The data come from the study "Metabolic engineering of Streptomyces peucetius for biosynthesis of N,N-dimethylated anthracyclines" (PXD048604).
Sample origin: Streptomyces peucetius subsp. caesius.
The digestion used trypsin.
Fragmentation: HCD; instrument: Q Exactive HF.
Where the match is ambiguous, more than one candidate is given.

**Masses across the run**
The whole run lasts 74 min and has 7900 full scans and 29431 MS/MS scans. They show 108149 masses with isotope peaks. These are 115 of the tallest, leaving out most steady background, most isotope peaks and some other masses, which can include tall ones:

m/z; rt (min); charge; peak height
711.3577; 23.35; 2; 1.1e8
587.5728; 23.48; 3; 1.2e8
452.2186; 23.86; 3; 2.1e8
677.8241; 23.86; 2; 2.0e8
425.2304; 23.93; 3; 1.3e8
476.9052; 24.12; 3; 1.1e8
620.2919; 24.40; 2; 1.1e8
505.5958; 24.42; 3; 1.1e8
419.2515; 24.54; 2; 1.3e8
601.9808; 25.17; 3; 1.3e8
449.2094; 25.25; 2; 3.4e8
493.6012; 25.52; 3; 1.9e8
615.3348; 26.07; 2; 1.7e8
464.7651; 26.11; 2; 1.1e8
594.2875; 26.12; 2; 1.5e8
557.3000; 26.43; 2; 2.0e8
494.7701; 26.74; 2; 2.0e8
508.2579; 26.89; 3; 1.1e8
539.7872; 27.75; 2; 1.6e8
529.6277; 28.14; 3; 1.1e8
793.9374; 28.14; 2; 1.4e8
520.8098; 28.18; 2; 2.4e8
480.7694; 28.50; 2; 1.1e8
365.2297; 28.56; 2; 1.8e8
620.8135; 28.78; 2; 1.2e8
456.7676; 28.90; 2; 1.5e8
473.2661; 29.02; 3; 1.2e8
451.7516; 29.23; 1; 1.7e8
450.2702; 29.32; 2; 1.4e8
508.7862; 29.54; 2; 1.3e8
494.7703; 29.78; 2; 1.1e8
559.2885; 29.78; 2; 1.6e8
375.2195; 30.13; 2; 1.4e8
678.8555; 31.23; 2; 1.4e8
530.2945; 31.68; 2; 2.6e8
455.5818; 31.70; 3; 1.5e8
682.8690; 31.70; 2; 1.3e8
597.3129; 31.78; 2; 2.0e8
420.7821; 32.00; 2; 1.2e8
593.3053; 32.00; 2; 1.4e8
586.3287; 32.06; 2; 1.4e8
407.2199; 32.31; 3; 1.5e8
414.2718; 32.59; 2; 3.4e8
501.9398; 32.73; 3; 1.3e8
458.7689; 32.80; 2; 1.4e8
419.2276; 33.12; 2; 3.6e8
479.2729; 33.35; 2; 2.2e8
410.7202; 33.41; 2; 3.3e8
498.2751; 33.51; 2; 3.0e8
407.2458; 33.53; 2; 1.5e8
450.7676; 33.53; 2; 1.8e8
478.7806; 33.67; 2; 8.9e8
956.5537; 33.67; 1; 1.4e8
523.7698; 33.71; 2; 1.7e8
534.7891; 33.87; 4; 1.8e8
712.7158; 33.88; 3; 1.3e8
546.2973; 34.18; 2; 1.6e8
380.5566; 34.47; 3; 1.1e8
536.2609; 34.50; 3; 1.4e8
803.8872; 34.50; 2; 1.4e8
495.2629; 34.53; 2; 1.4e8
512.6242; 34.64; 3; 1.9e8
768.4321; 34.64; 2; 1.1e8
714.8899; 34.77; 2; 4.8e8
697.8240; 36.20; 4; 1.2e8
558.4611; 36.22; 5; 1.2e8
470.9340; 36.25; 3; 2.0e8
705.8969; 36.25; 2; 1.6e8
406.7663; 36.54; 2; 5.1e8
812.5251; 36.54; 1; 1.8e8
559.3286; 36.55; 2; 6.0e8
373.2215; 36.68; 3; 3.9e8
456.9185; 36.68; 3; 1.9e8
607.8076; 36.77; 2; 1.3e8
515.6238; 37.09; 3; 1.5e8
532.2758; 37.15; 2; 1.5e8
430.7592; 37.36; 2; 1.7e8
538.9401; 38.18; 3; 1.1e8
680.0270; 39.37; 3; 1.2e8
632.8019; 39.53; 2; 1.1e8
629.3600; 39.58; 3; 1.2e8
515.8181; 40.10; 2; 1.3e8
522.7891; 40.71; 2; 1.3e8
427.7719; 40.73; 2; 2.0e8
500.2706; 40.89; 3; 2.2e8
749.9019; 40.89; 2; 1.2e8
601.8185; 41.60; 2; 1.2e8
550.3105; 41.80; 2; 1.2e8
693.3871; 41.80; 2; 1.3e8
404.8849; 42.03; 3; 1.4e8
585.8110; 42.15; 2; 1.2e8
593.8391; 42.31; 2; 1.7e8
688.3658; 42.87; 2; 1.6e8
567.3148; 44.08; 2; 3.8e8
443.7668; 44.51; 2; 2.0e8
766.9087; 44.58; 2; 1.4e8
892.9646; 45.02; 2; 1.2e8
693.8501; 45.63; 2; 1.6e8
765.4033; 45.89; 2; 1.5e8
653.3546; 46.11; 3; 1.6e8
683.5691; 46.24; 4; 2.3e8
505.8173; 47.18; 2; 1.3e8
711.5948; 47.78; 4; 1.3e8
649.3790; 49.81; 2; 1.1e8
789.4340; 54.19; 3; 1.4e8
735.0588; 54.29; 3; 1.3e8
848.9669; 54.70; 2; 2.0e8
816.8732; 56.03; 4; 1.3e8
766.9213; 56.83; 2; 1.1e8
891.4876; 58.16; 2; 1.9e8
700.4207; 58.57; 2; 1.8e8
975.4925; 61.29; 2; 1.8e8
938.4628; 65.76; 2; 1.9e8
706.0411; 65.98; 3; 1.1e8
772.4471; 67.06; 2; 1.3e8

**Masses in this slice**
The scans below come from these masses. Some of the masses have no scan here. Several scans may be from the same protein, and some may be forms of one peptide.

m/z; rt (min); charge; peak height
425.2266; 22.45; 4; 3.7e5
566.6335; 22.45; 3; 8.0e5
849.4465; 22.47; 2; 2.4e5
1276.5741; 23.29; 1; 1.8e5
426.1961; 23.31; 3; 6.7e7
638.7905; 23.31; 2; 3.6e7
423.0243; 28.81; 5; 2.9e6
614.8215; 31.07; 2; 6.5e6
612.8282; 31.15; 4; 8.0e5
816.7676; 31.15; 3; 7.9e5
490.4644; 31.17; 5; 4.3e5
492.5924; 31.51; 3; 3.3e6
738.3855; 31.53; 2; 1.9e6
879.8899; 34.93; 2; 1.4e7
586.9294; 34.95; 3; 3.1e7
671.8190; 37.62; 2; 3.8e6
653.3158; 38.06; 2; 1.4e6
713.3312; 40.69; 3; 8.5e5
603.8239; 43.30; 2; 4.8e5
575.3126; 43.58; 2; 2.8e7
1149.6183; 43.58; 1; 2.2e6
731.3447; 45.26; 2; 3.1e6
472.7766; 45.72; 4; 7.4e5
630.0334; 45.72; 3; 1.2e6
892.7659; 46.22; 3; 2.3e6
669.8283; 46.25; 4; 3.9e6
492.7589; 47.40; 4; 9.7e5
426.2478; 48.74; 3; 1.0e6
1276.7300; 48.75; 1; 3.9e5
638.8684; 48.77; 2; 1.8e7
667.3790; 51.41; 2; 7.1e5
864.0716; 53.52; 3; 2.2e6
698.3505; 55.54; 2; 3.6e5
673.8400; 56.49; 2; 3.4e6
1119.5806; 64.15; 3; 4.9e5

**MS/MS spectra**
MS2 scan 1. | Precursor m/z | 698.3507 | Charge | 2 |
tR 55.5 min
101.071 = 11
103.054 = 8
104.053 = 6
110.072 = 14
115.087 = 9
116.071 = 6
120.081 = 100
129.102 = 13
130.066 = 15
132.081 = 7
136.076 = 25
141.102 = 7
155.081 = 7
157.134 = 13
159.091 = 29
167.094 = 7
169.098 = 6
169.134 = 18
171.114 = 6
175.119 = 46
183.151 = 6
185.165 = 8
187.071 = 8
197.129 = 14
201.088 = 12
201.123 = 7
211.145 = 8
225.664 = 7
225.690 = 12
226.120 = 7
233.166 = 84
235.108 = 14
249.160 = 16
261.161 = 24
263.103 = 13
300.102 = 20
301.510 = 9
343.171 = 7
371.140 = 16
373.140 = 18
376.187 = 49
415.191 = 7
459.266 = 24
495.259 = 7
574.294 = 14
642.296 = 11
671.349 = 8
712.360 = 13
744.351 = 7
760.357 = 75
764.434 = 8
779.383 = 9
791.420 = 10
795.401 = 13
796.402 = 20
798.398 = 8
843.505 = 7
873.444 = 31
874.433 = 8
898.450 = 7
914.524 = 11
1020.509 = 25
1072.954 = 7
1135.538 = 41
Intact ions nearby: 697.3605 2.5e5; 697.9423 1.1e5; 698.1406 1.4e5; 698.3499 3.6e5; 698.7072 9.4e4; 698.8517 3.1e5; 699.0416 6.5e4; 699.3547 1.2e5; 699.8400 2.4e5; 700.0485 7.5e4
Leading candidate: FIDFLGEDVQGR - confident
Identified fragments:
| m/z | ion |
|---|---|
| 101.071 | Imm-Q |
| 120.081 | Imm-F |
| 171.114 | int LG |
| 175.119 | y1 |
| 187.071 | int GE |
| 233.166 | a2 |
| 235.108 | int DF-CO |
| 261.161 | b2 |
| 263.103 | int DF |
| 343.171 | y3-NH3 |
| 376.187 | b3 |
| 459.266 | y4 |
| 574.294 | y5 |
| 760.357 | y7 |
| 873.444 | y8 |
| 1020.509 | y9 |
| 1135.538 | y10 |

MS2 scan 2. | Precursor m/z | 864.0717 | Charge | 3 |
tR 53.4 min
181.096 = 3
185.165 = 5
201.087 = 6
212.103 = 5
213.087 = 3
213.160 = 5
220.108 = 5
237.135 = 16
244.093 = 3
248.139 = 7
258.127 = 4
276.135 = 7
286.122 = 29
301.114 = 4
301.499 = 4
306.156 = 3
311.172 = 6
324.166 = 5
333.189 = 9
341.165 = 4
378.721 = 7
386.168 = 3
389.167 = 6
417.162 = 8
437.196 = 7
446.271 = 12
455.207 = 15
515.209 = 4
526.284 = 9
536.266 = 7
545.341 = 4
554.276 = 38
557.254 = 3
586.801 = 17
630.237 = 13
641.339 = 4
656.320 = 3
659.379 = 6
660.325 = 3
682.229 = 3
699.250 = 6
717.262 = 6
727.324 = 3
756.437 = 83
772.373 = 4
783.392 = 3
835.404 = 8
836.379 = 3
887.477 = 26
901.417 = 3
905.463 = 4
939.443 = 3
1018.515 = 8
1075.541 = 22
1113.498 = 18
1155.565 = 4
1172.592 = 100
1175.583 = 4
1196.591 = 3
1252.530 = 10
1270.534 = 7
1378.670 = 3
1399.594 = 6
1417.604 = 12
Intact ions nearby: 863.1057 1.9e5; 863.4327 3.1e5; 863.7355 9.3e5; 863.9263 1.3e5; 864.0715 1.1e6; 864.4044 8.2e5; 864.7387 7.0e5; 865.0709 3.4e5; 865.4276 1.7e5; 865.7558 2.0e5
Leading candidate: VHSMVPSSNEDSFPGMMPNVISAR at M+1 - confident
Identified fragments:
| m/z | ion |
|---|---|
| 185.165 | int VI-CO |
| 212.103 | int PN |
| 213.160 | int VI |
| 237.135 | b2 |
| 244.093 | int NE |
| 286.122 | int PGM |
| 306.156 | b3-H2O |
| 311.172 | int PNV |
| 324.166 | b3 |
| 333.189 | y3 |
| 378.721 | y7++ |
| 386.168 | int PSSN |
| 417.162 | int PGMM |
| 437.196 | b4-H2O |
| 446.271 | y4 |
| 455.207 | b4 |
| 515.209 | int PSSNE |
| 526.284 | a5 |
| 536.266 | b5-H2O |
| 545.341 | y5 |
| 554.276 | b5 |
| 586.801 | y11++ |
| 630.237 | int PSSNED |
| 659.379 | y6 |
| 660.325 | y12++ |
| 756.437 | y7 |
| 887.477 | y8 |
| 939.443 | b9 |
| 1018.515 | y9 |
| 1075.541 | y10 |
| 1155.565 | y11-NH3 |
| 1172.592 | y11 |
| 1252.530 | b12-H2O |
| 1270.534 | b12 |
| 1399.594 | b13-H2O |
| 1417.604 | b13 |

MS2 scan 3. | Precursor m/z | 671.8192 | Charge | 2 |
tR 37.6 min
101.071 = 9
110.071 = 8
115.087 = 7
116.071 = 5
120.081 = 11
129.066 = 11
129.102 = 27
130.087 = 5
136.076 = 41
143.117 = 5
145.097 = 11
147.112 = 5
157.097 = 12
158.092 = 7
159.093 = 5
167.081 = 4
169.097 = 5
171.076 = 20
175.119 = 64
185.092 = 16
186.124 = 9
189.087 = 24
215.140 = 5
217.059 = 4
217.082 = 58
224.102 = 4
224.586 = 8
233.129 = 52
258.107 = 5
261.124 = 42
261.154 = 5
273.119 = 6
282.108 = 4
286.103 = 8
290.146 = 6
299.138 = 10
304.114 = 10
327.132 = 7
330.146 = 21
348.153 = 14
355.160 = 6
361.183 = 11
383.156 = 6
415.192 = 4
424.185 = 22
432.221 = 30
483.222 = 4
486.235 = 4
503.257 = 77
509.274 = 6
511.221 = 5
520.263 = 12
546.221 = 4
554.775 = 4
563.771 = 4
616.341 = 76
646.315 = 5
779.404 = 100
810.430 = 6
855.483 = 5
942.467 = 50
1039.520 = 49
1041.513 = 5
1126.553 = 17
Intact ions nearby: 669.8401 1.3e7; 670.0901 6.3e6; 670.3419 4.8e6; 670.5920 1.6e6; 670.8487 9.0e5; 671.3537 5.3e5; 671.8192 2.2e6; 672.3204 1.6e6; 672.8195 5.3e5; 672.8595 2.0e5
Leading candidate: TDSPYYLAAADR - confident
Identified fragments:
| m/z | ion |
|---|---|
| 136.076 | Imm-Y |
| 157.097 | int SP-CO |
| 158.092 | y1-NH3 |
| 167.081 | int SP-H2O |
| 175.119 | y1 |
| 185.092 | int SP |
| 189.087 | a2 |
| 217.082 | b2 |
| 233.129 | int PY-CO |
| 258.107 | int AAD |
| 261.124 | int PY |
| 273.119 | y2-NH3 |
| 286.103 | b3-H2O |
| 290.146 | y2 |
| 299.138 | int YY-CO |
| 304.114 | b3 |
| 327.132 | int YY |
| 330.146 | int SPY-H2O |
| 348.153 | int SPY |
| 361.183 | y3 |
| 383.156 | b4-H2O |
| 415.192 | y4-NH3 |
| 424.185 | int PYY |
| 432.221 | y4 |
| 486.235 | y5-NH3 |
| 503.257 | y5 |
| 511.221 | int SPYY |
| 520.263 | y9++ |
| 546.221 | b5-H2O |
| 554.775 | y10-H2O++ |
| 616.341 | y6 |
| 779.404 | y7 |
| 942.467 | y8 |
| 1039.520 | y9 |
| 1126.553 | y10 |

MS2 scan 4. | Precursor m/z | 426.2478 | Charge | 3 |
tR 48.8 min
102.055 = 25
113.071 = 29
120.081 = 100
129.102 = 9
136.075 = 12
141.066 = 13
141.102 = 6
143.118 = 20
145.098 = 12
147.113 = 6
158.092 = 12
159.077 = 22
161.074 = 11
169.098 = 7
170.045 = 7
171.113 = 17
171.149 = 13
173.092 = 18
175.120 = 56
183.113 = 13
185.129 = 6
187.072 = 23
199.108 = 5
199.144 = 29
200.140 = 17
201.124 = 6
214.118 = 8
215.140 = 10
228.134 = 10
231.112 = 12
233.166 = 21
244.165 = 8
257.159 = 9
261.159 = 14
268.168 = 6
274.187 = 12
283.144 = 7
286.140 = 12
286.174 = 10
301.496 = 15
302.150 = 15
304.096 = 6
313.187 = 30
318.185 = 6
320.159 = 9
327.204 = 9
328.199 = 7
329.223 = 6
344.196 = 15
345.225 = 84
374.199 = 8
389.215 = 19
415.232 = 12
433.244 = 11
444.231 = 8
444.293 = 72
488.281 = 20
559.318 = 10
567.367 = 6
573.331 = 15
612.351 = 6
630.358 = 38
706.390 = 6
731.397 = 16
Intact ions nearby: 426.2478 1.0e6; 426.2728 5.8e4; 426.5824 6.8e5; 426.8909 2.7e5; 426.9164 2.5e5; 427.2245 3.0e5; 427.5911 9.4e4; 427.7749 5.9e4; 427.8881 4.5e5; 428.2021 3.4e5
Leading candidate: IFTALTGEVAVR - confident
Identified fragments:
| m/z | ion |
|---|---|
| 102.055 | Imm-E |
| 120.081 | Imm-F |
| 141.066 | int TG-H2O |
| 143.118 | int VA-CO |
| 145.098 | int TA-CO |
| 158.092 | y1-NH3 |
| 159.077 | int TG |
| 171.113 | int VA |
| 173.092 | int TA |
| 175.120 | y1 |
| 185.129 | int AL |
| 187.072 | int GE |
| 215.140 | int LT |
| 233.166 | a2 |
| 257.159 | y2-NH3 |
| 261.159 | b2 |
| 274.187 | y2 |
| 286.140 | int GEV |
| 286.174 | int TAL |
| 302.150 | int FTA-H2O |
| 320.159 | int FTA |
| 328.199 | y3-NH3 |
| 344.196 | b3-H2O |
| 345.225 | y3 |
| 415.232 | b4-H2O |
| 433.244 | b4 |
| 444.293 | y4 |
| 573.331 | y5 |
| 612.351 | y6-H2O |
| 630.358 | y6 |
| 731.397 | y7 |
Looks chimeric with: GMDAVVFAVGNAK, charge 3, m/z 426.89; its peaks: y1 147.113, b3 304.096, y4 389.215, y5 488.281, y6 559.318, y7 706.390

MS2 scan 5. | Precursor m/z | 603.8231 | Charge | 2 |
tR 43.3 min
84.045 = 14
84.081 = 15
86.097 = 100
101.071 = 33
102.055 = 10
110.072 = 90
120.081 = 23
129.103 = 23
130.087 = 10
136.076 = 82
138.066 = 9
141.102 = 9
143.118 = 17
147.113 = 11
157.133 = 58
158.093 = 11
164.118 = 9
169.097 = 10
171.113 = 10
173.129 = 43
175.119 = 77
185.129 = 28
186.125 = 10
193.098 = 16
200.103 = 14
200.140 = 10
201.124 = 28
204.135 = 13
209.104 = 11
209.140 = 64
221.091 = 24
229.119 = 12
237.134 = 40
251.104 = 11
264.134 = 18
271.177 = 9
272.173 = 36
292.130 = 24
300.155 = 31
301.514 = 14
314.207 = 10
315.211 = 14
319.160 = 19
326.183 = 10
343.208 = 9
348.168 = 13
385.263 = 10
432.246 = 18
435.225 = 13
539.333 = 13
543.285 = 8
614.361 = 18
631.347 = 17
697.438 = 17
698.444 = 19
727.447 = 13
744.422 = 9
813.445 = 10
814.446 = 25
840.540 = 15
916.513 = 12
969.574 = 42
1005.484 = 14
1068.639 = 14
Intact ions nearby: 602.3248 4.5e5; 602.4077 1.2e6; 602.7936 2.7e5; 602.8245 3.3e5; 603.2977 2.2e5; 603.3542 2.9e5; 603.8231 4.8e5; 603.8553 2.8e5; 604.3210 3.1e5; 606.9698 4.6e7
Leading candidate: ALDYIAQID[+57.0215]K - leaning
Identified fragments:
| m/z | ion |
|---|---|
| 84.045 | Imm-Q-NH3 |
| 84.081 | Imm-K-NH3 |
| 86.097 | Imm-L/I |
| 101.071 | Imm-Q |
| 129.103 | y1-H2O |
| 130.087 | y1-NH3 |
| 136.076 | Imm-Y |
| 147.113 | y1 |
| 157.133 | a2 |
| 185.129 | b2 |
| 300.155 | b3 |
| 319.160 | y2 |
| 432.246 | y3 |
| 543.285 | y4-NH3 |
| 631.347 | y5 |
| 744.422 | y6 |
| 1005.484 | y8-NH3 |

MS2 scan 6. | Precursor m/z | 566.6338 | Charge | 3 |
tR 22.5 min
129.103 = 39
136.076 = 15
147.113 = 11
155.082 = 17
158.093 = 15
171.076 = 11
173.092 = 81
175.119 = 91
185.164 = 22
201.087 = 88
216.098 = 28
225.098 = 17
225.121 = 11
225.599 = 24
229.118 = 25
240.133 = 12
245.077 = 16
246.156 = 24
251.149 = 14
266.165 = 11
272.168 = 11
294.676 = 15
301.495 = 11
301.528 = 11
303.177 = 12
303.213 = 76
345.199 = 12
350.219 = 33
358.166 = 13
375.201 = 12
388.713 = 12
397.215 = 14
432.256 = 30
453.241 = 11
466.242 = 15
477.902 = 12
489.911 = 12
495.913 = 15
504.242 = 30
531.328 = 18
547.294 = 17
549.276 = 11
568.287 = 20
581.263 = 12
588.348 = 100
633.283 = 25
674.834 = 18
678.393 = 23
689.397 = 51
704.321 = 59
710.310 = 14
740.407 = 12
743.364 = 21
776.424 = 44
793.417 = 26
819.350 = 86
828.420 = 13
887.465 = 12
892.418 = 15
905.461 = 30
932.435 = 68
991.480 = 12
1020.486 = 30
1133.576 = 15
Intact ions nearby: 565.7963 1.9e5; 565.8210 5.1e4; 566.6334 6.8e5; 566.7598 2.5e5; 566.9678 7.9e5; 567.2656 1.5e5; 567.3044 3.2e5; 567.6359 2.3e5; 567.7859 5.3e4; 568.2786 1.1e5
Leading candidate: VLHSQIDESTGVEKR - confident
Identified fragments:
| m/z | ion |
|---|---|
| 158.093 | y1-NH3 |
| 175.119 | y1 |
| 185.164 | a2 |
| 216.098 | int SQ |
| 225.098 | int HS |
| 229.118 | int ID |
| 245.077 | int DE |
| 251.149 | int LH |
| 266.165 | y4++ |
| 294.676 | y5++ |
| 303.213 | y2 |
| 345.199 | y6++ |
| 350.219 | b3 |
| 388.713 | y7++ |
| 397.215 | b7++ |
| 432.256 | y3 |
| 453.241 | y8++ |
| 466.242 | int LHSQ |
| 495.913 | y13+++ |
| 531.328 | y4 |
| 547.294 | b5-H2O |
| 588.348 | y5 |
| 674.834 | y12++ |
| 678.393 | b6 |
| 689.397 | y6 |
| 743.364 | y13++ |
| 776.424 | y7 |
| 793.417 | b7 |
| 887.465 | y8-H2O |
| 905.461 | y8 |
| 991.480 | b9-H2O |
| 1020.486 | y9 |
| 1133.576 | y10 |
Looks chimeric with: AELDAEEEAR, charge 2, m/z 566.76; its peaks: b2 201.087, y2 246.156, y4 504.242, y5 633.283, y6 704.321, y7 819.350, y8 932.435

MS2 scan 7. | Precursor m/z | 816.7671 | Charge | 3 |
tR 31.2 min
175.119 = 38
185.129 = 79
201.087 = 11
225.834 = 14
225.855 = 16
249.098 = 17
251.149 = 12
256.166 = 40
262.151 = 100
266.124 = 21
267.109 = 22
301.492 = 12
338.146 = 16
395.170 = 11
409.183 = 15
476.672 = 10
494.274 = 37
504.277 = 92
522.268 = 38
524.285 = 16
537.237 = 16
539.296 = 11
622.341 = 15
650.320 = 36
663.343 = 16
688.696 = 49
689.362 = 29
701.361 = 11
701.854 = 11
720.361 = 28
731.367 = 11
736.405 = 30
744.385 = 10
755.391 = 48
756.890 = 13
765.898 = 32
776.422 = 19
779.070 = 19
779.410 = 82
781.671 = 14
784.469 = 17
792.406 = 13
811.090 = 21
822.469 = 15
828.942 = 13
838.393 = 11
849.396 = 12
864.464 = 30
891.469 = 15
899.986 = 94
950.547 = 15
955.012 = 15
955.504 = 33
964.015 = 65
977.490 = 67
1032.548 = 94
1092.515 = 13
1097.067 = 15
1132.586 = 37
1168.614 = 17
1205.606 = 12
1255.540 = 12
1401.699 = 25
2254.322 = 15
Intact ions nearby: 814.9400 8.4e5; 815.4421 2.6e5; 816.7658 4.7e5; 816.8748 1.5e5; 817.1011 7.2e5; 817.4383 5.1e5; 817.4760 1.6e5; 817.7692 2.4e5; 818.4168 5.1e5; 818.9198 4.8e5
Leading candidate: IAAEHQAAVRPVLDKETDLESR - confident
Identified fragments:
| m/z | ion |
|---|---|
| 175.119 | y1 |
| 185.129 | b2 |
| 201.087 | int AE |
| 249.098 | int EH-H2O |
| 256.166 | b3 |
| 262.151 | y2 |
| 266.124 | int HQ |
| 267.109 | int EH |
| 338.146 | int AEH |
| 395.170 | int EHQ |
| 409.183 | int AAEH |
| 494.274 | a5 |
| 504.277 | y4 |
| 522.268 | b5 |
| 524.285 | b10++ |
| 622.341 | b12++ |
| 650.320 | b6 |
| 701.361 | y12++ |
| 720.361 | y6 |
| 736.405 | b14++ |
| 755.391 | y20+++ |
| 779.070 | y21+++ |
| 779.410 | y13++ |
| 792.406 | b8 |
| 811.090 | precursor-NH3+++ |
| 828.942 | y14++ |
| 849.396 | y7 |
| 864.464 | y15++ |
| 891.469 | b9 |
| 899.986 | y16++ |
| 955.012 | y17-H2O++ |
| 955.504 | y17-NH3++ |
| 964.015 | y17++ |
| 977.490 | y8 |
| 1032.548 | y18++ |
| 1092.515 | y9 |
| 1097.067 | y19++ |
| 1132.586 | y20++ |
| 1205.606 | y10 |

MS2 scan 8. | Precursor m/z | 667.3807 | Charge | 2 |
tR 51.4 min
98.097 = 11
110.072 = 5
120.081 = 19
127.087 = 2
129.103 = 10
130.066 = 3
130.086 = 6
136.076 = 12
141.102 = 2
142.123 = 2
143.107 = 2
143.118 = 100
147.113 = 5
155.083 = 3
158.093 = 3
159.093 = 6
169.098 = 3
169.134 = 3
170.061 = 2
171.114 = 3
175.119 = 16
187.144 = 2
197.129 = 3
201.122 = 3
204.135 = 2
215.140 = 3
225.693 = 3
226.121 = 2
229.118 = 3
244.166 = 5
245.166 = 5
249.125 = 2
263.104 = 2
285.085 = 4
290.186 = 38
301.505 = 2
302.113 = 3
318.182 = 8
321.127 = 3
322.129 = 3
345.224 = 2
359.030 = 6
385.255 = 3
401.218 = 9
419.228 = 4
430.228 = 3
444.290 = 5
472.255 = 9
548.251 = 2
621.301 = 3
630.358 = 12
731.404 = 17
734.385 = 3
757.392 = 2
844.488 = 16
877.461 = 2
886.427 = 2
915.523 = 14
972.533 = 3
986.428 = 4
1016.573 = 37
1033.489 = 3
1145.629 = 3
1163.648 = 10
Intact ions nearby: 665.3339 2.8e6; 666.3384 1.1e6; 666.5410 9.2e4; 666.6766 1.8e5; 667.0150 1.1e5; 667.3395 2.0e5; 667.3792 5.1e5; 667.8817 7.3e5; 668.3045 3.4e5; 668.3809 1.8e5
Against scan 4, the neutral mass is about 57.03 Da heavier. Shared peaks include that scan's y1, y3, y4, y6 and y7. Shifted by that mass: that scan's b2 to 318.182.
Leading candidate: [+57.0215]-IFTALTGEVAVR - fairly confident
Identified fragments:
| m/z | ion |
|---|---|
| 120.081 | Imm-F |
| 143.118 | a1 |
| 158.093 | y1-NH3 |
| 171.114 | b1 |
| 175.119 | y1 |
| 187.144 | int LT-CO |
| 197.129 | int LT-H2O |
| 201.122 | int EV-CO |
| 215.140 | int LT |
| 229.118 | int EV |
| 249.125 | int FT |
| 290.186 | a2 |
| 318.182 | b2 |
| 345.224 | y3 |
| 401.218 | b3-H2O |
| 419.228 | b3 |
| 444.290 | y4 |
| 472.255 | b4-H2O |
| 630.358 | y6 |
| 731.404 | y7 |
| 844.488 | y8 |
| 915.523 | y9 |
| 1016.573 | y10 |
| 1145.629 | y11-H2O |
| 1163.648 | y11 |

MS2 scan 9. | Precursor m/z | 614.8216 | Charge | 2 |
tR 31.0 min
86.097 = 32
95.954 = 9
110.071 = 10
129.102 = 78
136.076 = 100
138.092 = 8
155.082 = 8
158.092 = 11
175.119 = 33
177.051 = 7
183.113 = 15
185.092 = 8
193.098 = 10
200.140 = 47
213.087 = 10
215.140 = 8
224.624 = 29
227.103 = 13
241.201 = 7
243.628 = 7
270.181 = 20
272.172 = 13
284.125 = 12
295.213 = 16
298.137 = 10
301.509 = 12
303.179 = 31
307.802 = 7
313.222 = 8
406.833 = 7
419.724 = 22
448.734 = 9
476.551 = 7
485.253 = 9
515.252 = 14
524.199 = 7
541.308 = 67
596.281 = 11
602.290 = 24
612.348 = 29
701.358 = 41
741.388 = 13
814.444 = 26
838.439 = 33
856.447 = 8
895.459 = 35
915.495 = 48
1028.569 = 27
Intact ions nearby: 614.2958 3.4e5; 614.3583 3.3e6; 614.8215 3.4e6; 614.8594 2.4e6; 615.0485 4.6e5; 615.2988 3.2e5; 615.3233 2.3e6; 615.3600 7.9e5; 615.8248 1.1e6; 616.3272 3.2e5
Leading candidate: LGYGPEAPATPR - confident
Identified fragments:
| m/z | ion |
|---|---|
| 86.097 | Imm-L/I |
| 136.076 | Imm-Y |
| 158.092 | y1-NH3 |
| 175.119 | y1 |
| 272.172 | y2 |
| 284.125 | int GPE |
| 298.137 | int PEA |
| 419.724 | y8++ |
| 541.308 | y5 |
| 612.348 | y6 |
| 741.388 | y7 |
| 838.439 | y8 |
| 895.459 | y9 |
Looks chimeric with: AKLTIVSPDAGR, charge 2, m/z 614.36; its peaks: b2 200.140, y3 303.179, b3 313.222, y6 602.290, y7 701.358, y8 814.444, y9 915.495, y10 1028.569

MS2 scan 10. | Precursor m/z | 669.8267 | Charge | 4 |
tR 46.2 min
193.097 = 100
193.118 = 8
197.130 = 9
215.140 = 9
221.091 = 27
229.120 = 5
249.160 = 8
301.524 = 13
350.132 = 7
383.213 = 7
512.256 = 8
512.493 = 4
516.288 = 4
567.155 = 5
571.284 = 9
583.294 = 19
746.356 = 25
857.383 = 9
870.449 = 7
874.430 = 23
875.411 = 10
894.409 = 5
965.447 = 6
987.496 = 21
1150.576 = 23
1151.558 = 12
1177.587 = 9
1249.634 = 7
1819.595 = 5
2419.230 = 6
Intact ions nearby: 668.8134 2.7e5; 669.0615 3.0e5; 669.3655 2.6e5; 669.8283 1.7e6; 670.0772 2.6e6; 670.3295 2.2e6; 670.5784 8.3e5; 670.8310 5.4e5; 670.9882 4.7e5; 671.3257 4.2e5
Leading candidate: GYELDTQGHLNQAVYLQYAEHAR - fairly confident
Identified fragments:
| m/z | ion |
|---|---|
| 193.097 | a2 |
| 221.091 | b2 |
| 229.120 | int LD |
| 350.132 | b3 |
| 383.213 | y3 |
| 512.256 | y4 |
| 583.294 | y5 |
| 746.356 | y6 |
| 857.383 | y7-NH3 |
| 987.496 | y8 |
| 1150.576 | y9 |
| 1249.634 | y10 |

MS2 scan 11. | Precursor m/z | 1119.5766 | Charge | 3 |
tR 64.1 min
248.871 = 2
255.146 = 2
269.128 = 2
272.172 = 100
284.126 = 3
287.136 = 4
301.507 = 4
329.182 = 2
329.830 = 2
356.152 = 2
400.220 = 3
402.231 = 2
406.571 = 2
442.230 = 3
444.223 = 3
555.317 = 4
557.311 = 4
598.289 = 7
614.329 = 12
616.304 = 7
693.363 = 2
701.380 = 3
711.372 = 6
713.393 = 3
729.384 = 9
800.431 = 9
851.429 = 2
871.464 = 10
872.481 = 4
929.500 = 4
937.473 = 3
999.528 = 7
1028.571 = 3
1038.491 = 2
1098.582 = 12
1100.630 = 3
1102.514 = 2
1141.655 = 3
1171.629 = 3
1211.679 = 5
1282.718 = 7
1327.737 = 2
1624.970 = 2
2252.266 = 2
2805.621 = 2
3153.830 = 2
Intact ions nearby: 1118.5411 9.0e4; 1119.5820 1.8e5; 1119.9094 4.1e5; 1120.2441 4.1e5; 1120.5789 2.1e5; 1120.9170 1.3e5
Leading candidate: LSGAASELPSTGVLC[+57.0215]TAN[+0.9840]GSSIAIVQASVGLGDPR - leaning; LSGAASELPSTGVLC[+57.0215]TANGSSIAIVQASVGLGDPR at M+1 - doubtful
Identified fragments under the best match:
| m/z | ion |
|---|---|
| 255.146 | y2-NH3 |
| 269.128 | int QAS-H2O |
| 272.172 | y2 |
| 287.136 | int QAS |
| 329.182 | b4 |
| 400.220 | b5 |
| 442.230 | int PSTGV |
| 444.223 | y4 |
| 555.317 | int PSTGVL |
| 557.311 | y5 |
| 598.289 | b7-H2O |
| 614.329 | y6 |
| 616.304 | b7 |
| 711.372 | b8-H2O |
| 713.393 | y7 |
| 729.384 | b8 |
| 800.431 | y8 |
| 871.464 | y9 |
| 999.528 | y10 |
| 1098.582 | y11 |
| 1211.679 | y12 |
| 1282.718 | y13 |

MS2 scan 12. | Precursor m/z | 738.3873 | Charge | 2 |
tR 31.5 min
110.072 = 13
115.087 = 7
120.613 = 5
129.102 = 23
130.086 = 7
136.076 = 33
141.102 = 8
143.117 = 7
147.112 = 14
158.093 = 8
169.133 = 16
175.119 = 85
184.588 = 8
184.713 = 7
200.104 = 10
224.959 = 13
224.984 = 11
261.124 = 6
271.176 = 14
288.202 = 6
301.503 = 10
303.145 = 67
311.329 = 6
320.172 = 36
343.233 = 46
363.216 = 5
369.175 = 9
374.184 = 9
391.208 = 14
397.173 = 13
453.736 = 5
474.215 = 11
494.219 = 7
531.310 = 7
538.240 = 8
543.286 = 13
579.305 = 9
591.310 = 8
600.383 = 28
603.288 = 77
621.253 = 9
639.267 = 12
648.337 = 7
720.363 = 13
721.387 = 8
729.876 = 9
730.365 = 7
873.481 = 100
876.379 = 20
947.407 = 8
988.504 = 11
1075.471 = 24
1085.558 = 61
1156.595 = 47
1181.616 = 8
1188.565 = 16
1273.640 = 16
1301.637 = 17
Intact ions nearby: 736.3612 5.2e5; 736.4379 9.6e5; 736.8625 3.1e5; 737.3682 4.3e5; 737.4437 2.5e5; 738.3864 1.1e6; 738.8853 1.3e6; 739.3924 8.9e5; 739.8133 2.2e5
Leading candidate: YRAPDGSEAQLIR - confident
Identified fragments:
| m/z | ion |
|---|---|
| 136.076 | Imm-Y |
| 158.093 | y1-NH3 |
| 175.119 | y1 |
| 200.104 | int AQ |
| 271.176 | y2-NH3 |
| 288.202 | y2 |
| 303.145 | b2-NH3 |
| 320.172 | b2 |
| 363.216 | a3 |
| 374.184 | b3-NH3 |
| 391.208 | b3 |
| 474.215 | b9++ |
| 538.240 | b10++ |
| 543.286 | y10++ |
| 600.383 | y5 |
| 603.288 | b5 |
| 648.337 | y12-NH3++ |
| 729.876 | precursor-NH3++ |
| 873.481 | y8 |
| 876.379 | b8 |
| 988.504 | y9 |
| 1075.471 | b10 |
| 1085.558 | y10 |
| 1156.595 | y11 |
| 1188.565 | b11 |
| 1301.637 | b12 |

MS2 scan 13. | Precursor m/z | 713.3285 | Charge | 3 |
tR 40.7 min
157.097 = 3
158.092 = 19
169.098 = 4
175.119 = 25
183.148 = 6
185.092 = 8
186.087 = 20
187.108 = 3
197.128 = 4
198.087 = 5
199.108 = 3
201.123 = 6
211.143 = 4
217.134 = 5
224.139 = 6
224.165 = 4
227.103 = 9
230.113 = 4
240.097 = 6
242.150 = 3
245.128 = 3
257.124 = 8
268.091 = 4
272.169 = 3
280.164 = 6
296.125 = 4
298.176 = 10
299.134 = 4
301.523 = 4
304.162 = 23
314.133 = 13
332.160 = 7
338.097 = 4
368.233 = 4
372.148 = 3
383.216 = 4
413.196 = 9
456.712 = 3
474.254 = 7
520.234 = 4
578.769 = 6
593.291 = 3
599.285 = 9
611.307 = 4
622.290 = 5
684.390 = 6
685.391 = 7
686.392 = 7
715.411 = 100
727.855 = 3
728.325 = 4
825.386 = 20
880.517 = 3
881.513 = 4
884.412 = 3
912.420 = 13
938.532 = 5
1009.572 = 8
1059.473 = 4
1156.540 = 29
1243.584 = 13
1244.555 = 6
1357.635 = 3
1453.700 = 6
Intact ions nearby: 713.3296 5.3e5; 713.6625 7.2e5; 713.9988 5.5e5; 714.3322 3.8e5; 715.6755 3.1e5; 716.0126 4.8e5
Leading candidate: NAADPESPLSPFSPESEHAR - fairly confident
Identified fragments:
| m/z | ion |
|---|---|
| 158.092 | a2 |
| 175.119 | y1 |
| 186.087 | b2 |
| 240.097 | b3-NH3 |
| 257.124 | b3 |
| 280.164 | int SPL-H2O |
| 296.125 | int PES-H2O |
| 298.176 | int SPL |
| 314.133 | int PES |
| 332.160 | int SPF |
| 372.148 | b4 |
| 383.216 | y3 |
| 413.196 | y7++ |
| 456.712 | y8++ |
| 578.769 | y10++ |
| 599.285 | y5 |
| 611.307 | int PESPLS |
| 622.290 | y11++ |
| 728.325 | y6 |
| 825.386 | y7 |
| 912.420 | y8 |
| 1059.473 | y9 |
| 1156.540 | y10 |
| 1243.584 | y11 |
| 1453.700 | y13 |

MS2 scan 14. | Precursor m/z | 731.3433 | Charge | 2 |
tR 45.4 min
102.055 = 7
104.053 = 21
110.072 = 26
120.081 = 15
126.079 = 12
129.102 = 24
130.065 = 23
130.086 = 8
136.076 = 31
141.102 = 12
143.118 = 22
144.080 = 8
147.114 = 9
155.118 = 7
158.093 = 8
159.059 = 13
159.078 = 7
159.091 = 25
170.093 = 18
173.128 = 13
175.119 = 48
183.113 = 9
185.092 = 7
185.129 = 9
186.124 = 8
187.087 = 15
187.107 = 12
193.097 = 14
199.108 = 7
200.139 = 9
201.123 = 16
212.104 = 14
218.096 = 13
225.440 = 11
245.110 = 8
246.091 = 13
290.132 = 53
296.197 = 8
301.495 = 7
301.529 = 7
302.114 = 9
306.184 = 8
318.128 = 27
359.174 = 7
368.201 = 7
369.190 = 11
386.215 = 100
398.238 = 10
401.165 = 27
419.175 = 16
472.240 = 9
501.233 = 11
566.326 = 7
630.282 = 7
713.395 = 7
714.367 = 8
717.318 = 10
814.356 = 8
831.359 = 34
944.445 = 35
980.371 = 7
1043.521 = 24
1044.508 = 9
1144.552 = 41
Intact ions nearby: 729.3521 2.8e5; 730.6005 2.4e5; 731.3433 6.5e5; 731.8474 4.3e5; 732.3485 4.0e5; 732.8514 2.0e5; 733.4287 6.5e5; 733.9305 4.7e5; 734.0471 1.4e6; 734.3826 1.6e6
Leading candidate: MWTVLNSEDPNR - confident
Identified fragments:
| m/z | ion |
|---|---|
| 102.055 | Imm-E |
| 104.053 | Imm-M |
| 158.093 | y1-NH3 |
| 159.091 | Imm-W |
| 173.128 | int TV-CO |
| 175.119 | y1 |
| 183.113 | int TV-H2O |
| 201.123 | int TV |
| 212.104 | int PN |
| 290.132 | a2 |
| 318.128 | b2 |
| 369.190 | y3-NH3 |
| 386.215 | y3 |
| 401.165 | b3-H2O |
| 419.175 | b3 |
| 630.282 | y5 |
| 717.318 | y6 |
| 831.359 | y7 |
| 944.445 | y8 |
| 1043.521 | y9 |
| 1144.552 | y10 |

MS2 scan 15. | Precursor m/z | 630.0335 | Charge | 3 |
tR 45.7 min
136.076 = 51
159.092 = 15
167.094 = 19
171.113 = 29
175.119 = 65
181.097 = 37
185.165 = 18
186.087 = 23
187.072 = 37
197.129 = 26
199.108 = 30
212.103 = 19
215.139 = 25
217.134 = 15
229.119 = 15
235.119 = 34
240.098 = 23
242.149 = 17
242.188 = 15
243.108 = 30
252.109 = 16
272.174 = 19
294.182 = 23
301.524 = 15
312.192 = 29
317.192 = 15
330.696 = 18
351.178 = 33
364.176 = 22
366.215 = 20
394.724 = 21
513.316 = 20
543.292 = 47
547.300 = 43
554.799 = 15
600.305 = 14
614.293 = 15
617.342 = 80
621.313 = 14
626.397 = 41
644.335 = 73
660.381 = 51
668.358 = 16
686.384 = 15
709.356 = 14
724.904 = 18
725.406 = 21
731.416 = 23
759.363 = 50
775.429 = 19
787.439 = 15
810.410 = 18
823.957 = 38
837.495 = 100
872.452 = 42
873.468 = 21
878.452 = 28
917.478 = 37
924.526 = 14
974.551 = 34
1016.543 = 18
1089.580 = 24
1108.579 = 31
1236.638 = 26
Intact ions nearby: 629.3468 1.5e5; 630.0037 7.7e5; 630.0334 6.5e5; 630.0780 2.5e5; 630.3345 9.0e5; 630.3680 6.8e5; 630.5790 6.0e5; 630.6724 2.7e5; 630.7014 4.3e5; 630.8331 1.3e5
Leading candidate: LKPTLVFDHPNPVAIAR - confident
Identified fragments:
| m/z | ion |
|---|---|
| 175.119 | y1 |
| 242.188 | b2 |
| 294.182 | int PTL-H2O |
| 312.192 | int PTL |
| 626.397 | y6 |
| 668.358 | y12++ |
| 724.904 | y13++ |
| 725.406 | y13++ isotope |
| 775.429 | y14++ |
| 823.957 | y15++ |
| 837.495 | y8 |
| 974.551 | y9 |
| 1089.580 | y10 |
| 1236.638 | y11 |

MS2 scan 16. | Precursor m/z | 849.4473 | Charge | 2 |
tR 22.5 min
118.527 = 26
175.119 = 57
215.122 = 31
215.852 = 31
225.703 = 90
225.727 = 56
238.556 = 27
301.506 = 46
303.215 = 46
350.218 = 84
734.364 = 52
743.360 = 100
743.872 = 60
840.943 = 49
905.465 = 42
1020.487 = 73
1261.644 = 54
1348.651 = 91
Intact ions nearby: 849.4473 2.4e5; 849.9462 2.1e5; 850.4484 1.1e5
The same neutral mass as scan 6, at another charge and at about the same time. Shared peaks include scan 6's b3, y1, y2, y8, y9 and y13++.
Leading candidate: VLHSQIDESTGVEKR - confident
Identified fragments:
| m/z | ion |
|---|---|
| 175.119 | y1 |
| 303.215 | y2 |
| 350.218 | b3 |
| 734.364 | y13-H2O++ |
| 743.360 | y13++ |
| 840.943 | precursor-NH3++ |
| 905.465 | y8 |
| 1020.487 | y9 |
| 1261.644 | y11 |
| 1348.651 | y12 |

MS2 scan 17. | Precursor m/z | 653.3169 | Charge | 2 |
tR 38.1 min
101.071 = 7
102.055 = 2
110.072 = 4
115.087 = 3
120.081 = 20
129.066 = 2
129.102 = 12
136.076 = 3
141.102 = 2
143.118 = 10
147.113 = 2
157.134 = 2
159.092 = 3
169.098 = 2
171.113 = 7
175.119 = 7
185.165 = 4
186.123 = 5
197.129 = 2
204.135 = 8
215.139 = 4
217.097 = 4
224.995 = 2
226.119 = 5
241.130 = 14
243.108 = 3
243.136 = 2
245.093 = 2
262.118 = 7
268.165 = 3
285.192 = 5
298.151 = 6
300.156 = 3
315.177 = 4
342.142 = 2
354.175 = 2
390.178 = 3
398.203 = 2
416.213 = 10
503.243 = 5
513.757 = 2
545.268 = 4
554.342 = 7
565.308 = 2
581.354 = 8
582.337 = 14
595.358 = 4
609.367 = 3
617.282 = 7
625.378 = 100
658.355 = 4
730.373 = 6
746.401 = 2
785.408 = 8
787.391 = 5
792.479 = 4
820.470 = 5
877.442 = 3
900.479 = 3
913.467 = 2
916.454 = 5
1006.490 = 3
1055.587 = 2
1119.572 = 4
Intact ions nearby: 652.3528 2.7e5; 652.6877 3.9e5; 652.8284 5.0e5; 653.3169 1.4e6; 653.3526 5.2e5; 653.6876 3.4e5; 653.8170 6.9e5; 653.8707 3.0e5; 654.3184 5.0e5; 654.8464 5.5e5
Leading candidate: FNQWLNSPDGK - confident
Identified fragments:
| m/z | ion |
|---|---|
| 101.071 | Imm-Q |
| 120.081 | Imm-F |
| 129.102 | y1-H2O |
| 147.113 | y1 |
| 159.092 | Imm-W |
| 204.135 | y2 |
| 245.093 | b2-NH3 |
| 262.118 | b2 |
| 390.178 | b3 |
| 398.203 | y4-H2O |
| 416.213 | y4 |
| 503.243 | y5 |
| 513.757 | y9-H2O++ |
| 617.282 | y6 |
| 730.373 | y7 |
| 916.454 | y8 |
Looks chimeric with: GKLEMELTVER, charge 2, m/z 652.85; its peaks: y1 175.119, b2 186.123, y6 746.401, y7 877.442, y8 1006.490, y9 1119.572

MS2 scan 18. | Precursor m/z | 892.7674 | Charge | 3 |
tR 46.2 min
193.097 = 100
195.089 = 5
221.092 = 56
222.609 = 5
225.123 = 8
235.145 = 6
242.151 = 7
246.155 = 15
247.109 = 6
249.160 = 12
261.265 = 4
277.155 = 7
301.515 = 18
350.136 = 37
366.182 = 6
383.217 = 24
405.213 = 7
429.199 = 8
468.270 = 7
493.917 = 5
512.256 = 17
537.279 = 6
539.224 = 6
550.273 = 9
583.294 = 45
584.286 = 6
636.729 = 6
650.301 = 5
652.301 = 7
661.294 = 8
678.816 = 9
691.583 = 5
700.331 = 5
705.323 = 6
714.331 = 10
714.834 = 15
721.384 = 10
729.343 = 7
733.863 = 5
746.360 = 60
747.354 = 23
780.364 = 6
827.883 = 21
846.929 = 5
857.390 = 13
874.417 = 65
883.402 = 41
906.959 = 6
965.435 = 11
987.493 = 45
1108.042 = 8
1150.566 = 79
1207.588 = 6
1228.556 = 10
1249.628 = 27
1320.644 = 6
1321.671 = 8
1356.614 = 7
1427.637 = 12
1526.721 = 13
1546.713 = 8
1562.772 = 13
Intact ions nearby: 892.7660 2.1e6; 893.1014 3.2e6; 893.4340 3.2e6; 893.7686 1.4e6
Same neutral mass as scan 10, at another charge and at about the same time. Recurring here: scan 10's b3, y3, y4, y5, y6, y8, y9 and y10.
Leading candidate: GYELDTQGHLNQAVYLQYAEHAR - confident
Identified fragments:
| m/z | ion |
|---|---|
| 193.097 | a2 |
| 195.089 | int GH |
| 221.092 | b2 |
| 242.151 | int LQ |
| 246.155 | y2 |
| 249.160 | int YL-CO |
| 277.155 | int YL |
| 350.136 | b3 |
| 366.182 | y3-NH3 |
| 383.217 | y3 |
| 405.213 | int YLQ |
| 429.199 | y7-NH3++ |
| 512.256 | y4 |
| 583.294 | y5 |
| 678.816 | b12++ |
| 705.323 | b13-H2O++ |
| 714.331 | b13++ |
| 714.834 | b13++ isotope |
| 746.360 | y6 |
| 857.390 | y7-NH3 |
| 874.417 | y7 |
| 906.959 | y15++ |
| 987.493 | y8 |
| 1150.566 | y9 |
| 1228.556 | b11 |
| 1249.628 | y10 |
| 1356.614 | b12 |
| 1427.637 | b13 |
| 1526.721 | b14 |
| 1562.772 | y13 |

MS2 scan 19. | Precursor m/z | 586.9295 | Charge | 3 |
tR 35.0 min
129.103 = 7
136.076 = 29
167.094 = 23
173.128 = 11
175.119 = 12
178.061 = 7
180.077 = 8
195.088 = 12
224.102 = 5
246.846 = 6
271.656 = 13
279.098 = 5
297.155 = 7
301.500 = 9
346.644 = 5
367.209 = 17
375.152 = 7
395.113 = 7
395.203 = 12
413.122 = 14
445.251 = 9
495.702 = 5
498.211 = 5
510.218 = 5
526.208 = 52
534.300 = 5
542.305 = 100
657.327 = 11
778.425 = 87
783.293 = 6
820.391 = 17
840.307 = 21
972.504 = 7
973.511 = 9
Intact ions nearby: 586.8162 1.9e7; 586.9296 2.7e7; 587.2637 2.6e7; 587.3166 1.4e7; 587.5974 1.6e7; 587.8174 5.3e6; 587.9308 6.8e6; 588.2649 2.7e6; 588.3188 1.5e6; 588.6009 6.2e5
Leading candidate: HC[+57.0215]DLPC[+57.0215]GVYDPAQAR - confident
Identified fragments:
| m/z | ion |
|---|---|
| 136.076 | Imm-Y |
| 175.119 | y1 |
| 271.656 | y5++ |
| 279.098 | int YD |
| 297.155 | int PAQ |
| 395.113 | b3-H2O |
| 413.122 | b3 |
| 445.251 | y4 |
| 498.211 | a4 |
| 526.208 | b4 |
| 542.305 | y5 |
| 657.327 | y6 |
| 783.293 | b6 |
| 820.391 | y7 |
| 840.307 | b7 |

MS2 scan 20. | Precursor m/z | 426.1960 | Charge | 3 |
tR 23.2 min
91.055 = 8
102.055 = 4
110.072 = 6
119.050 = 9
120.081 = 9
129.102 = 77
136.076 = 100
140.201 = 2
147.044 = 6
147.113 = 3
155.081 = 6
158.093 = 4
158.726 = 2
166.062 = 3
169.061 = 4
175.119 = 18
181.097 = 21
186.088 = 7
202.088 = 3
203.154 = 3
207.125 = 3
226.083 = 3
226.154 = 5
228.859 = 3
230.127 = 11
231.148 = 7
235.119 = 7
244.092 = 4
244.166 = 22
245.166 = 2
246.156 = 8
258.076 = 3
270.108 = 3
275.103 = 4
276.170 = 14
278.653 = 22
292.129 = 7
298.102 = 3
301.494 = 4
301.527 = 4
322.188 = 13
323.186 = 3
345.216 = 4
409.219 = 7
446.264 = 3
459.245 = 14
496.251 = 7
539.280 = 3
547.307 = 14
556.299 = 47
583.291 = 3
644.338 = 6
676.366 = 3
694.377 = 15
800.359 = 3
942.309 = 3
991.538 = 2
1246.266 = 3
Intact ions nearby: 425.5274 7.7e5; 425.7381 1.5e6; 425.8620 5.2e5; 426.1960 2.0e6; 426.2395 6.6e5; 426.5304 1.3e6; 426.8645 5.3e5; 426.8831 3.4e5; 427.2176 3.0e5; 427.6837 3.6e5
Leading candidate: YQANEDPHFR - confident
Identified fragments:
| m/z | ion |
|---|---|
| 102.055 | Imm-E |
| 110.072 | Imm-H |
| 120.081 | Imm-F |
| 136.076 | Imm-Y |
| 158.093 | y1-NH3 |
| 175.119 | y1 |
| 186.088 | int AN |
| 207.125 | int PH-CO |
| 226.083 | int NE-H2O |
| 230.127 | y3++ |
| 235.119 | int PH |
| 244.092 | int NE |
| 275.103 | b2-NH3 |
| 278.653 | y4++ |
| 292.129 | b2 |
| 322.188 | y2 |
| 459.245 | y3 |
| 556.299 | y4 |

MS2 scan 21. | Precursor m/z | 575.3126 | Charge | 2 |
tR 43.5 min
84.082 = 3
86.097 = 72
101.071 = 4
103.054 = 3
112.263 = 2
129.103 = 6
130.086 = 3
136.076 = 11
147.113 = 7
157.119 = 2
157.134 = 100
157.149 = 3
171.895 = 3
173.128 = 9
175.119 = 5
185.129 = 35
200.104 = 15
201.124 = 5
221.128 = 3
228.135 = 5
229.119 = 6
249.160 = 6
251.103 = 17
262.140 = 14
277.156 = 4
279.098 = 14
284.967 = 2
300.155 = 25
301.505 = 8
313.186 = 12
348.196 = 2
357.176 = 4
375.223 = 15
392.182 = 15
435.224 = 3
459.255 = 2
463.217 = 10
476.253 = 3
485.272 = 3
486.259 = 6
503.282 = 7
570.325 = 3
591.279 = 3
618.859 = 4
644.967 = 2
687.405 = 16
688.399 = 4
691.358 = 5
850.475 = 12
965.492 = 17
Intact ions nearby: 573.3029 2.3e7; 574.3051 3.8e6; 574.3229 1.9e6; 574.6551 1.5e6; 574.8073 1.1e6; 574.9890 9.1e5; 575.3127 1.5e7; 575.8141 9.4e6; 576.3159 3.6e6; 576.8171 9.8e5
Leading candidate: ALDYIAQIDK - confident
Identified fragments:
| m/z | ion |
|---|---|
| 84.082 | Imm-K-NH3 |
| 86.097 | Imm-L/I |
| 101.071 | Imm-Q |
| 129.103 | y1-H2O |
| 130.086 | y1-NH3 |
| 136.076 | Imm-Y |
| 147.113 | y1 |
| 157.134 | a2 |
| 185.129 | b2 |
| 200.104 | int AQ |
| 201.124 | int LD-CO |
| 229.119 | int LD |
| 249.160 | int YI-CO |
| 251.103 | int DY-CO |
| 262.140 | y2 |
| 277.156 | int YI |
| 279.098 | int DY |
| 300.155 | b3 |
| 313.186 | int IAQ |
| 357.176 | int QID |
| 375.223 | y3 |
| 392.182 | int LDY |
| 435.224 | a4 |
| 463.217 | b4 |
| 476.253 | int YIAQ |
| 485.272 | y4-H2O |
| 486.259 | y4-NH3 |
| 503.282 | y4 |
| 687.405 | y6 |
| 850.475 | y7 |
| 965.492 | y8 |

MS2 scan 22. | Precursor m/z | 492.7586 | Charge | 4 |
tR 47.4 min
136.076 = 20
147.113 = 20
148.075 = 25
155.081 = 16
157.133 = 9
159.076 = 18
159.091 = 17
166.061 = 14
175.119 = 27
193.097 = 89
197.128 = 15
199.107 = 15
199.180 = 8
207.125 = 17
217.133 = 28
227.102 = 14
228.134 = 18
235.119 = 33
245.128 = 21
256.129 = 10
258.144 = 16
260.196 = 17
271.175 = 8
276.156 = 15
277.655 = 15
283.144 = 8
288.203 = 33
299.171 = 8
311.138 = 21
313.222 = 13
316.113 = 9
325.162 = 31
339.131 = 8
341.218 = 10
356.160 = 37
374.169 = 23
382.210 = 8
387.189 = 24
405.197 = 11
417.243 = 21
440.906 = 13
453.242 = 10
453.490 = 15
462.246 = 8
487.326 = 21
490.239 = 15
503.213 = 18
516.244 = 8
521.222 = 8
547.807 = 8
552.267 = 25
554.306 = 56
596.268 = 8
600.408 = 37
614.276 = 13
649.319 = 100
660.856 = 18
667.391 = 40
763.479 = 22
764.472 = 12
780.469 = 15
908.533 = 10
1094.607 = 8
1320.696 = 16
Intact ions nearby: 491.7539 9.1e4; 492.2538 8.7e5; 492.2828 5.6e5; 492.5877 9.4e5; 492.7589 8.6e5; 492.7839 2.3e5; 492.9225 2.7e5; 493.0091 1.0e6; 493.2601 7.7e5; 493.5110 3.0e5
Leading candidate: SAPGTPHPEWQILHELR - confident
Identified fragments:
| m/z | ion |
|---|---|
| 159.076 | b2 |
| 159.091 | Imm-W |
| 175.119 | y1 |
| 228.134 | a3 |
| 256.129 | b3 |
| 271.175 | y2-NH3 |
| 277.655 | y4++ |
| 288.203 | y2 |
| 417.243 | y3 |
| 440.906 | y10+++ |
| 453.242 | y15++++ |
| 453.490 | y15++++ isotope |
| 490.239 | int PGTPH |
| 547.807 | y8++ |
| 554.306 | y4 |
| 660.856 | y10++ |
| 667.391 | y5 |
| 780.469 | y6 |
| 908.533 | y7 |
| 1094.607 | y8 |
| 1320.696 | y10 |
Looks chimeric with: LADEAGGLVPFEEK, charge 3, m/z 492.25; its peaks: y1 147.113, y2 276.156, y3 405.197, y4 552.267, b7 614.276, y5 649.319

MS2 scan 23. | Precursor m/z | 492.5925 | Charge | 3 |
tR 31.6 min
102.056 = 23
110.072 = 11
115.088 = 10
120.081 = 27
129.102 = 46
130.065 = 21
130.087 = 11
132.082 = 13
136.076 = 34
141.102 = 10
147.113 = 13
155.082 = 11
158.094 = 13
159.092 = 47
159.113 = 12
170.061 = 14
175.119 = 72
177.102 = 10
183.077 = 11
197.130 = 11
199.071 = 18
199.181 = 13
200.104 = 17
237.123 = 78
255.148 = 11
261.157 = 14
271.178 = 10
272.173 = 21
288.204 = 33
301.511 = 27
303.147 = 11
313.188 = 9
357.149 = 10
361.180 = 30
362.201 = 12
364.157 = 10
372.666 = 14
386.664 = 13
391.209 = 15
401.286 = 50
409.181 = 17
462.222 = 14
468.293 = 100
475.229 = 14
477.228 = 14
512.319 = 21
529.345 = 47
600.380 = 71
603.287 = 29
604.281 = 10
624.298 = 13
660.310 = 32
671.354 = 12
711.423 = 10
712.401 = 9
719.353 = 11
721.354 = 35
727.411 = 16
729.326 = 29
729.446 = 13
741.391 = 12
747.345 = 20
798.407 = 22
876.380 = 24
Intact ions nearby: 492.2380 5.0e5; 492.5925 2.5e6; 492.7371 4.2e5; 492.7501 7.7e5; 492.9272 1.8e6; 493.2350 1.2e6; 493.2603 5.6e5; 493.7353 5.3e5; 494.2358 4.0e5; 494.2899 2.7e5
Same neutral mass as scan 12, in a different charge state and at about the same time. Recurring here: scan 12's b3, b5, b8, y1, y2 and y5.
Leading candidate: YRAPDGSEAQLIR - confident
Identified fragments:
| m/z | ion |
|---|---|
| 102.056 | Imm-E |
| 136.076 | Imm-Y |
| 158.094 | y1-NH3 |
| 175.119 | y1 |
| 271.178 | y2-NH3 |
| 288.204 | y2 |
| 303.147 | b2-NH3 |
| 313.188 | int AQL |
| 391.209 | b3 |
| 401.286 | y3 |
| 512.319 | y4-NH3 |
| 529.345 | y4 |
| 600.380 | y5 |
| 603.287 | b5 |
| 660.310 | b6 |
| 711.423 | y6-H2O |
| 712.401 | y6-NH3 |
| 729.326 | b7-H2O |
| 747.345 | b7 |
| 876.380 | b8 |
Looks chimeric with: TYPFDTNK, charge 2, m/z 493.24; its peaks: y1 147.113, y2 261.157, y3 362.201, y4 477.228, y5 624.298, y6 721.354

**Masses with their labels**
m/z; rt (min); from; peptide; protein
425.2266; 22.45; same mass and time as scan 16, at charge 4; VLHSQIDESTGVEKR; -
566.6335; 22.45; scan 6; VLHSQIDESTGVEKR; -
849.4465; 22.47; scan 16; VLHSQIDESTGVEKR; -
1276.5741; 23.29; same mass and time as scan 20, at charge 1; YQANEDPHFR; sodN
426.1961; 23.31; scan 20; YQANEDPHFR; sodN
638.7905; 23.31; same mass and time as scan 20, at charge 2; YQANEDPHFR; sodN
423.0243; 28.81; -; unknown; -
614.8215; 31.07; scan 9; LGYGPEAPATPR; -
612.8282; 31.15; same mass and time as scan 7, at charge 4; IAAEHQAAVRPVLDKETDLESR; TetR family transcriptional regulator (A0ABY6IB83)
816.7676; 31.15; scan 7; IAAEHQAAVRPVLDKETDLESR; TetR family transcriptional regulator (A0ABY6IB83)
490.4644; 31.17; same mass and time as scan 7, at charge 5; IAAEHQAAVRPVLDKETDLESR; TetR family transcriptional regulator (A0ABY6IB83)
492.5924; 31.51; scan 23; YRAPDGSEAQLIR; SUKH-4 family immunity protein (A0ABY6I9A0)
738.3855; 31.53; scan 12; YRAPDGSEAQLIR; SUKH-4 family immunity protein (A0ABY6I9A0)
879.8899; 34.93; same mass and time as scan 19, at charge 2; HC[+57.0215]DLPC[+57.0215]GVYDPAQAR; sodN
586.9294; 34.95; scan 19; HC[+57.0215]DLPC[+57.0215]GVYDPAQAR; sodN
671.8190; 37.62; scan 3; TDSPYYLAAADR; -
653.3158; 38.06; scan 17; FNQWLNSPDGK; -
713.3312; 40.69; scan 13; NAADPESPLSPFSPESEHAR; TetR family transcriptional regulator (A0ABY6IB83)
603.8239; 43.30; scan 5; ALDYIAQID[+57.0215]K (uncertain); sodN, if the peptide is right
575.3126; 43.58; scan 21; ALDYIAQIDK; sodN
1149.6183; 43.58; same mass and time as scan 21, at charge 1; ALDYIAQIDK; sodN
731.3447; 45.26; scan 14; MWTVLNSEDPNR; -
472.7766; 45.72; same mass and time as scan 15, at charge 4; LKPTLVFDHPNPVAIAR; -
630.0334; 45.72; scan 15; LKPTLVFDHPNPVAIAR; -
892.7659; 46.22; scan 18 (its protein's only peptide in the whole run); GYELDTQGHLNQAVYLQYAEHAR; Acyl-CoA thioesterase (A0ABY6I751) (rests on one peptide)
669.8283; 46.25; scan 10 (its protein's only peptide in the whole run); GYELDTQGHLNQAVYLQYAEHAR; Acyl-CoA thioesterase (A0ABY6I751) (rests on one peptide)
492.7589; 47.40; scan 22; SAPGTPHPEWQILHELR; SUKH-4 family immunity protein (A0ABY6I9A0)
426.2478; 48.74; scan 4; IFTALTGEVAVR; -
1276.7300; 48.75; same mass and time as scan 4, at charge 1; IFTALTGEVAVR; -
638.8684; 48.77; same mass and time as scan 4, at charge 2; IFTALTGEVAVR; -
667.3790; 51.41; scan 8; [+57.0215]-IFTALTGEVAVR; -
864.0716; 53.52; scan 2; VHSMVPSSNEDSFPGMMPNVISAR at M+1; -
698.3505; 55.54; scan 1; FIDFLGEDVQGR; -
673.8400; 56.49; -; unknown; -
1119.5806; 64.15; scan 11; LSGAASELPSTGVLC[+57.0215]TAN[+0.9840]GSSIAIVQASVGLGDPR (uncertain); -

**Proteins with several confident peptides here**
- Scans 7 and 13: 2 peptides of TetR family transcriptional regulator (OGH68_22545, A0ABY6IB83). These scans cover residues 72-93 and 118-137 of its 240 residues.
- Scans 12, 22 and 23: 2 peptides of SUKH-4 family immunity protein (OGH68_14425, A0ABY6I9A0). These scans cover residues 617-629 and 631-647 of its 927 residues.
- Scans 19, 20 and 21: 3 peptides of Superoxide dismutase, Ni (sodN, A0ABY6IBF2). These scans cover residues 15-29, 42-51 and 114-123 of its 131 residues. Scan 5 may belong here too.